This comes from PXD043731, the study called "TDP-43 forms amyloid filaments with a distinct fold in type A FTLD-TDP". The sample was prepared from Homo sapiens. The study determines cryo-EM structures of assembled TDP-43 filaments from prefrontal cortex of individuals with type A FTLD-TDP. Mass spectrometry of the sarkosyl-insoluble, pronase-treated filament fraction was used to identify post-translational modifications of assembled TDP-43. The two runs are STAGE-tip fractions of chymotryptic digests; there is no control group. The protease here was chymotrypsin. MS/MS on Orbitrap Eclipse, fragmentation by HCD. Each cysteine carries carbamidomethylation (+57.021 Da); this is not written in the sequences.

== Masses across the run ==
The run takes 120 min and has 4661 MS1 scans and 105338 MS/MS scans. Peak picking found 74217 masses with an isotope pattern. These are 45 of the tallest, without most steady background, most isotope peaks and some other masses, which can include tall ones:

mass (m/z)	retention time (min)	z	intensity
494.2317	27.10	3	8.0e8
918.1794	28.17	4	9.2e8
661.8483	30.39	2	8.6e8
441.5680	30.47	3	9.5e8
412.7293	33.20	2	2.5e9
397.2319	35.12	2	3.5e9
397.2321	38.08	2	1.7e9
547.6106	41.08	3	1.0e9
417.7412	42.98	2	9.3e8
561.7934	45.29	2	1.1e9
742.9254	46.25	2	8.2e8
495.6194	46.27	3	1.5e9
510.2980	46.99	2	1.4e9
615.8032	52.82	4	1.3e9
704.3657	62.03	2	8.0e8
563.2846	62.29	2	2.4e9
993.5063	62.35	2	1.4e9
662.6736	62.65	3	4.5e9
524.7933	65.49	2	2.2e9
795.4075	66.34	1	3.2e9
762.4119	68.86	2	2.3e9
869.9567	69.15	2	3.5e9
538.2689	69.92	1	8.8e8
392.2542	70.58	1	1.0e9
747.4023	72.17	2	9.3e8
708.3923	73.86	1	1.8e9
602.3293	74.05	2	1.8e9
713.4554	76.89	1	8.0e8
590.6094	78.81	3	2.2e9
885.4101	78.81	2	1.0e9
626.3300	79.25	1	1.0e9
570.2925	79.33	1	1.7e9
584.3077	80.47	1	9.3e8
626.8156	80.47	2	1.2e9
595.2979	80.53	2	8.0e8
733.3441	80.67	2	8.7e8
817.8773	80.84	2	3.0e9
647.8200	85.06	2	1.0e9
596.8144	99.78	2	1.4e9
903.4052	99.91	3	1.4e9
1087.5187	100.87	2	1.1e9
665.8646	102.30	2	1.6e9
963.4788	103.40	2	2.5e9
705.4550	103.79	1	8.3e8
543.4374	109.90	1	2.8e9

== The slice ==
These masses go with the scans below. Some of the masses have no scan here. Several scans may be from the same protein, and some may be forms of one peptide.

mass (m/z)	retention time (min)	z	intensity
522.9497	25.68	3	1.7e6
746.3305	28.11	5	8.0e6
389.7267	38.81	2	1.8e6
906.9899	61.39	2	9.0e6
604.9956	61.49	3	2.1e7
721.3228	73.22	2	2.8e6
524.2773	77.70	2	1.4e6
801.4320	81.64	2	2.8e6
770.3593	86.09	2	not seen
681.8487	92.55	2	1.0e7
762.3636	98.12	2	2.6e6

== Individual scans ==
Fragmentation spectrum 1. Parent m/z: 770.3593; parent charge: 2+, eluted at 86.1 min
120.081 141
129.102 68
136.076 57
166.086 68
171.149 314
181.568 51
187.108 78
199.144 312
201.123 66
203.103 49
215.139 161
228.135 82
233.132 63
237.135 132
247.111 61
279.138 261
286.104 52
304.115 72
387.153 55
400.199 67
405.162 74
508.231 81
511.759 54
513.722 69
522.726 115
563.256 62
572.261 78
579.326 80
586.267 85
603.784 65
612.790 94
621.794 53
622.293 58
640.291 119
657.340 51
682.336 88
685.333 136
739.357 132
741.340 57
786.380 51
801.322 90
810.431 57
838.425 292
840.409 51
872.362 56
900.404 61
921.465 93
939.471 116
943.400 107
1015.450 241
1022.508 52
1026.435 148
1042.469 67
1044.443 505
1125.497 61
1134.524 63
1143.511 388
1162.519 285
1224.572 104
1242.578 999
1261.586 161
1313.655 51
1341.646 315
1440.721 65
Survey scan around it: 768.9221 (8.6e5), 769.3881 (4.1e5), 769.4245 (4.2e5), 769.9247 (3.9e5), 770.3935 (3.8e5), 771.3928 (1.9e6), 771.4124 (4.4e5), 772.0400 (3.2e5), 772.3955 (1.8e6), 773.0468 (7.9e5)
Identified fragments:
279.138 → y2
237.135 → b2
400.199 → b3
586.267 → b5
685.333 → b6
786.380 → b7
1015.450 → b9
508.231 → b9^2+
1162.519 → b10
1261.586 → b11
215.139 → y2-CH4SO
622.293 → y5-H2O
657.340 → a6
1134.524 → a10
120.081 → Imm-F
136.076 → Imm-Y
Proposed peptide: VHYGEVTNDFVM[+15.9949]L [99%]
Source protein: Large ribosomal subunit protein uL3 (RPL3, P39023)

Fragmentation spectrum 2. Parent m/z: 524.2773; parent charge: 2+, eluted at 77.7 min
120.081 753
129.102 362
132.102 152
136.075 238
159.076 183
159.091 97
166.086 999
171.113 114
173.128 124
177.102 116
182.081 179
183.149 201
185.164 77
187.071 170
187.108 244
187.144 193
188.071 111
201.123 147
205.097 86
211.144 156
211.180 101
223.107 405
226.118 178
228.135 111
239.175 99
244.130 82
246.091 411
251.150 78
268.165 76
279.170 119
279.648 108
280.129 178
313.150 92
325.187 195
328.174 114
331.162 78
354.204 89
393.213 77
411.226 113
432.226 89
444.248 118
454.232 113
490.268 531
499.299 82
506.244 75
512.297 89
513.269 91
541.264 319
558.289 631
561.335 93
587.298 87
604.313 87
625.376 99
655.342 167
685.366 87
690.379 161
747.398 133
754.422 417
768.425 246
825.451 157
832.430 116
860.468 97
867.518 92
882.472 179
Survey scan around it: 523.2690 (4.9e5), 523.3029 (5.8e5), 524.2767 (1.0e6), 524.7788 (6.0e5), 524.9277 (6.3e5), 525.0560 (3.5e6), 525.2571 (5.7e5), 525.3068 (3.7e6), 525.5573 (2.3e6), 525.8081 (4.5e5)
Identified fragments:
166.086 → y1
223.107 → y2
280.129 → y3
393.213 → y4
490.268 → y5
604.313 → y6
244.130 → b2
331.162 → b3
444.248 → b4
558.289 → b5
279.648 → b5^2+
655.342 → b6
328.174 → b6^2+
768.425 → b7
825.451 → b8
882.472 → b9
205.097 → y2-H2O
226.118 → b2-H2O
313.150 → b3-H2O
541.264 → b5-NH3
171.113 → int(LG)
173.128 → int(SI-CO)
183.149 → int(PL-CO)
201.123 → int(SI)
211.144 → int(PL)
228.135 → int(IN)
268.165 → int(PLG)
325.187 → int(INP)
120.081 → Imm-F
Proposed peptide: DKSINPLGGF [99%]
Source protein: Large ribosomal subunit protein uL3 (RPL3, P39023)

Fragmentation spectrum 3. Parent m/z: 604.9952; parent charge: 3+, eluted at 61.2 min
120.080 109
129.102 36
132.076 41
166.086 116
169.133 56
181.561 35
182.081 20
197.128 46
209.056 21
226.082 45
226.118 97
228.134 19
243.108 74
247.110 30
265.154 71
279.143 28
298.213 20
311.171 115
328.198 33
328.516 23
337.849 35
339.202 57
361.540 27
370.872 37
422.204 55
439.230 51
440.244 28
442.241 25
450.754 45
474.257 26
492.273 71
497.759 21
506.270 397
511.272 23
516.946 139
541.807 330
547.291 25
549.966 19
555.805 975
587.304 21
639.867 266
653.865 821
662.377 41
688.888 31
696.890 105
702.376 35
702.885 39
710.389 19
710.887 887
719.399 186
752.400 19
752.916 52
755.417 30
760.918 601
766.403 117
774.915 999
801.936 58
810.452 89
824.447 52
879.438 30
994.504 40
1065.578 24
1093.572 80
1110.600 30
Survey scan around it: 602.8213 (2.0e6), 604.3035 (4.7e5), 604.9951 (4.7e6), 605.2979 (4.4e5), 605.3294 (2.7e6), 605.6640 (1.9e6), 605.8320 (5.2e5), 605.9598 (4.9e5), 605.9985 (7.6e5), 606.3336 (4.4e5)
Identified fragments:
166.086 → y1
265.154 → y2
755.417 → b6
442.241 → b7^2+
506.270 → b8^2+
1110.600 → b9
555.805 → b9^2+
653.865 → b11^2+
710.887 → b12^2+
774.915 → b13^2+
824.447 → b14^2+
994.504 → b8-NH3
497.759 → b8-NH3^2+
1093.572 → b9-NH3
547.291 → b9-NH3^2+
702.376 → b12-NH3^2+
766.403 → b13-NH3^2+
169.133 → int(VP-CO)
197.128 → int(VP)
228.134 → int(QV)
243.108 → int(NQ)
311.171 → int(PVN)
439.230 → int(PVNQ)
120.080 → Imm-F
Proposed peptide: ARERLEQQVPVNQVF [99%]
Source protein: Large ribosomal subunit protein uL3 (RPL3, P39023)

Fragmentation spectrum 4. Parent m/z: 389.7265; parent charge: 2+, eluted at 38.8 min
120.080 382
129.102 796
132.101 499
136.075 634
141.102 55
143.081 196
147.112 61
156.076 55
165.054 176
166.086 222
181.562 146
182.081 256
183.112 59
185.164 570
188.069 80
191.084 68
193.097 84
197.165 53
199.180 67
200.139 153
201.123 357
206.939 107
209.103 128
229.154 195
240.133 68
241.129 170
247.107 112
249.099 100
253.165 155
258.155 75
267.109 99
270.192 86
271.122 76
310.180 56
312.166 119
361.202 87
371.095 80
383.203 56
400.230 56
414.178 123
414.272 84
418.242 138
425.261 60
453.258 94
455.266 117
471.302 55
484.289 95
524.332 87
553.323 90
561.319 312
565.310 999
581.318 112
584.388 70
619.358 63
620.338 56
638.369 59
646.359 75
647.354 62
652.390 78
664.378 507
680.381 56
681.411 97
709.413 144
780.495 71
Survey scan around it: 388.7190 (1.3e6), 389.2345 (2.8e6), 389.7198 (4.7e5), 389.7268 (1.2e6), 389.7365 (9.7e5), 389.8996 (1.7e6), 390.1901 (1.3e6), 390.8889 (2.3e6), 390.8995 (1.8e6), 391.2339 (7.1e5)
Identified fragments: no ion series assigned
Proposed peptide: unidentified

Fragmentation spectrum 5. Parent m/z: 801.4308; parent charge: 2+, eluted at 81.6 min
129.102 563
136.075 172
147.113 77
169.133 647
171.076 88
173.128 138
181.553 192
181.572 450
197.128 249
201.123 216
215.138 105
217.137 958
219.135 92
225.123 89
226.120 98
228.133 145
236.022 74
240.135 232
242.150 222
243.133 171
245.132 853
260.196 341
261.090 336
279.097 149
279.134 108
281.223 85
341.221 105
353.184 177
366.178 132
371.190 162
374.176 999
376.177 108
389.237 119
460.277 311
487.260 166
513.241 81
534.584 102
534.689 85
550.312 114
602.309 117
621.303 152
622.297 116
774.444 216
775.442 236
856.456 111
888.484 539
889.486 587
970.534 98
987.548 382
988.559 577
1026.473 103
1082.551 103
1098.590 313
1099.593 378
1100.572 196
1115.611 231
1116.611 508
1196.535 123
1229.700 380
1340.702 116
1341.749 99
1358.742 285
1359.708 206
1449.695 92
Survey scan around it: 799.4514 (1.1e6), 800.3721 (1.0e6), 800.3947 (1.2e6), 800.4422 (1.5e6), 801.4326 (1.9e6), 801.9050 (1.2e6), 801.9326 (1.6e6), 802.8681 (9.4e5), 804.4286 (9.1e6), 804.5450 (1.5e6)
Identified fragments:
260.196 → y2
389.237 → y3
460.277 → y4
774.444 → y8
888.484 → y9
987.548 → y10
1115.611 → y11
245.132 → b2
374.176 → b3
487.260 → b4
970.534 → y10-NH3
1098.590 → y11-NH3
1340.702 → y13-NH3
1026.473 → b10-NH3
217.137 → a2
341.221 → int(IQV)
889.486 → y9 M+1
1099.593 → y11-NH3 M+1
Proposed peptide: LMEIQVNGGTVAEKL [99%]
Source protein: Large ribosomal subunit protein uL3 (RPL3, P39023)

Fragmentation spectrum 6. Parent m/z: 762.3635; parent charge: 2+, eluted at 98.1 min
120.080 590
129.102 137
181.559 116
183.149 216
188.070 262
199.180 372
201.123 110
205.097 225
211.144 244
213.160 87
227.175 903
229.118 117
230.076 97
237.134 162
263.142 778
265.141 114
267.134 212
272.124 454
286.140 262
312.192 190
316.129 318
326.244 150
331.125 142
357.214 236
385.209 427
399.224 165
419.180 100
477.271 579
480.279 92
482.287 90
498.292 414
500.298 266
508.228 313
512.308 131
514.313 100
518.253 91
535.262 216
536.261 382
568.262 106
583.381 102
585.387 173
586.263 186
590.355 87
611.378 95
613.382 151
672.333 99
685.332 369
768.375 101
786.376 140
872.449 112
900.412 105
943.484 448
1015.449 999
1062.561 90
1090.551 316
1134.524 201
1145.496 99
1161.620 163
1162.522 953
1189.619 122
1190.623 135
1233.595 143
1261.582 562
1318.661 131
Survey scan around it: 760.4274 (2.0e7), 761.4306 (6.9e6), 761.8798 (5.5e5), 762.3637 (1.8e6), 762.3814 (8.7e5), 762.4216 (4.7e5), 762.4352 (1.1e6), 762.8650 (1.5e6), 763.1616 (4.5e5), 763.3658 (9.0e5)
Against scan 1, the neutral mass is about 15.99 Da lighter. Recurring here: scan 1's b2, b5, b6, b7, b9, b9^2+, b10 and b11. Shifted by that mass: that scan's y2 to 263.142.
Identified fragments:
263.142 → y2
237.134 → b2
586.263 → b5
685.332 → b6
786.376 → b7
900.412 → b8
1015.449 → b9
508.228 → b9^2+
1162.522 → b10
1261.582 → b11
768.375 → b7-H2O
1145.496 → b10-NH3
1134.524 → a10
1233.595 → a11
286.140 → int(GEV)
331.125 → int(TND)
120.080 → Imm-F
Proposed peptide: VHYGEVTNDFVML [99%]
Source protein: Large ribosomal subunit protein uL3 (RPL3, P39023)

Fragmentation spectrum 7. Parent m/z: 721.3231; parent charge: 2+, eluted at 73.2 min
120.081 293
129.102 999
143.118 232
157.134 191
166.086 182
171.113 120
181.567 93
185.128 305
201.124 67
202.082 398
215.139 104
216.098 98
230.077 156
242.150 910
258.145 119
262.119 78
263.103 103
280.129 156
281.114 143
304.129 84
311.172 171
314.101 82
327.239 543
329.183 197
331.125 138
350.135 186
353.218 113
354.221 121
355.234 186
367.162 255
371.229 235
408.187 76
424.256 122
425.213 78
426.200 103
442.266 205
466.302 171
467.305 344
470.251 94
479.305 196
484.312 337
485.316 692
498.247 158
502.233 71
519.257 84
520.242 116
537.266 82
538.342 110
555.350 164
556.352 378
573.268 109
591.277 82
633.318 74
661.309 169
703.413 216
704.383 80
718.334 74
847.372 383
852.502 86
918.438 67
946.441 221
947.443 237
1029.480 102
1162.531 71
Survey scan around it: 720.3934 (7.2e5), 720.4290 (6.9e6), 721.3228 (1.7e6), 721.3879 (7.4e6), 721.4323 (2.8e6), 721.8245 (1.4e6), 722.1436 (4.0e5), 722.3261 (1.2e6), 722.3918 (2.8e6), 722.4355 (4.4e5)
Identified fragments:
166.086 → y1
281.114 → y2
262.119 → b3
498.247 → b5
661.309 → b6
718.334 → b7
847.372 → b8
946.441 → b9
263.103 → y2-H2O
1029.480 → b10-H2O
470.251 → a5
633.318 → a6
120.081 → Imm-F
947.443 → b9 M+1
Proposed peptide: GGFVHYGEVTNDF [99%]
Source protein: Large ribosomal subunit protein uL3 (RPL3, P39023)

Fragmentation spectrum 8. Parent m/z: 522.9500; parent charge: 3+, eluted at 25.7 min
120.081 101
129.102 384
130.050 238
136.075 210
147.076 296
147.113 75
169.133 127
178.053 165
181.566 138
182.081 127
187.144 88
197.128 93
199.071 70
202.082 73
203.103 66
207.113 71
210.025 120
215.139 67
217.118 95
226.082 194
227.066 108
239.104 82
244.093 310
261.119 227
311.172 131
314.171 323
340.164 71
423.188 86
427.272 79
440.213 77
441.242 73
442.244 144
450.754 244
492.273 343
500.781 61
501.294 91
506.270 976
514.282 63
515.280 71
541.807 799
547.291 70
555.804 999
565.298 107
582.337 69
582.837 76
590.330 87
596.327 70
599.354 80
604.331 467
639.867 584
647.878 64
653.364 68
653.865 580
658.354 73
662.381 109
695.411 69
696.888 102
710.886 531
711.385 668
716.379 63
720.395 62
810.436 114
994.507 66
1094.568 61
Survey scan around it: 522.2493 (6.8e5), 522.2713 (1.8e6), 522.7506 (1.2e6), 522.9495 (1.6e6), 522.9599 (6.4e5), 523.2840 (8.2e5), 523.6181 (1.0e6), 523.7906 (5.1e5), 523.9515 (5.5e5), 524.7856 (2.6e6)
Relative to scan 3, the neutral mass is about 246.14 Da lighter. Recurring here: scan 3's b7^2+, b8^2+, b9^2+, b11^2+ and b12^2+.
Identified fragments:
147.076 → y1
261.119 → y2
442.244 → b7^2+
506.270 → b8^2+
555.804 → b9^2+
604.331 → b10^2+
653.865 → b11^2+
710.886 → b12^2+
130.050 → y1-NH3
244.093 → y2-NH3
440.213 → y4-NH3
340.164 → b3-NH3
994.507 → b8-NH3
547.291 → b9-NH3^2+
169.133 → int(VP-CO)
197.128 → int(VP)
311.172 → int(PVN)
711.385 → b12^2+ M+1
Proposed peptide: ARERLEQQVPVNQ [99%]
Source protein: Large ribosomal subunit protein uL3 (RPL3, P39023)

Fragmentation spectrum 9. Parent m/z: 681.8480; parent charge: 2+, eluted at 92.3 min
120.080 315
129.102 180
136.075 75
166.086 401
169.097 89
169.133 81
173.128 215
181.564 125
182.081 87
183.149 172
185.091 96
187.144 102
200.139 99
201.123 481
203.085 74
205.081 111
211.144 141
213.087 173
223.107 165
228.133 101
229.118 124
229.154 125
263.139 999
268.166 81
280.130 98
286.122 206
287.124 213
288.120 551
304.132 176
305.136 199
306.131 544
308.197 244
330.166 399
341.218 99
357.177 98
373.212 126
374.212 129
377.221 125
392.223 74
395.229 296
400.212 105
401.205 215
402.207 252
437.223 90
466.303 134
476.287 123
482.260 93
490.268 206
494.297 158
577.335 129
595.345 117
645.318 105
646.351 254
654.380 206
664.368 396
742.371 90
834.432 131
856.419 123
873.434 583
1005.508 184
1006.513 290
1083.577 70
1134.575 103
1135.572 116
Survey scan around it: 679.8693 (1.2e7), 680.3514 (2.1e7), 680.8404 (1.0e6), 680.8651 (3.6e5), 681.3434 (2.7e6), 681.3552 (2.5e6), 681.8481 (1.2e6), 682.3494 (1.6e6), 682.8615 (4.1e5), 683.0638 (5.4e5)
Compared with scan 2, the neutral mass is about 315.14 Da heavier. Recurring here: that scan's y1, y2, y3 and y5. Moved by the same mass, divided by the ion's charge: that scan's b5 to 873.434 (b8 here), b5^2+ to 437.223 (b8^2+ here), b7 to 1083.577 (b10 here).
Identified fragments:
166.086 → y1
223.107 → y2
280.130 → y3
490.268 → y5
1134.575 → y11
229.118 → b2
873.434 → b8
437.223 → b8^2+
1083.577 → b10
742.371 → b7-NH3
856.419 → b8-NH3
201.123 → a2
228.133 → int(LGG)
268.166 → int(PLG)
120.080 → Imm-F
1135.572 → y11 M+1
Proposed peptide: DLSDKSINPLGGF [90%]
Source protein: Large ribosomal subunit protein uL3 (RPL3, P39023)

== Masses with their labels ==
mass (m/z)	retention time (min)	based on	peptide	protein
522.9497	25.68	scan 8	ARERLEQQVPVNQ	RPL3
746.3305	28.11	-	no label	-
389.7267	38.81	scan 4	no label	-
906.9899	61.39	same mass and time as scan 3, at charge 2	ARERLEQQVPVNQVF	RPL3
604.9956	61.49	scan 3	ARERLEQQVPVNQVF	RPL3
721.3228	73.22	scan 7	GGFVHYGEVTNDF	RPL3
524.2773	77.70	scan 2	DKSINPLGGF	RPL3
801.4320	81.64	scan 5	LMEIQVNGGTVAEKL	RPL3
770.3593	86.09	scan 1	VHYGEVTNDFVM[+15.9949]L	RPL3
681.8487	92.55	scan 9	DLSDKSINPLGGF	RPL3
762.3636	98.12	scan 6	VHYGEVTNDFVML	RPL3

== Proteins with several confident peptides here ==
- Scans 1, 2, 3, 5, 6, 7, 8 and 9: 7 peptides of Large ribosomal subunit protein uL3 (RPL3, P39023). These scans cover residues 180-194, 197-211 and 308-333 of its 403 residues.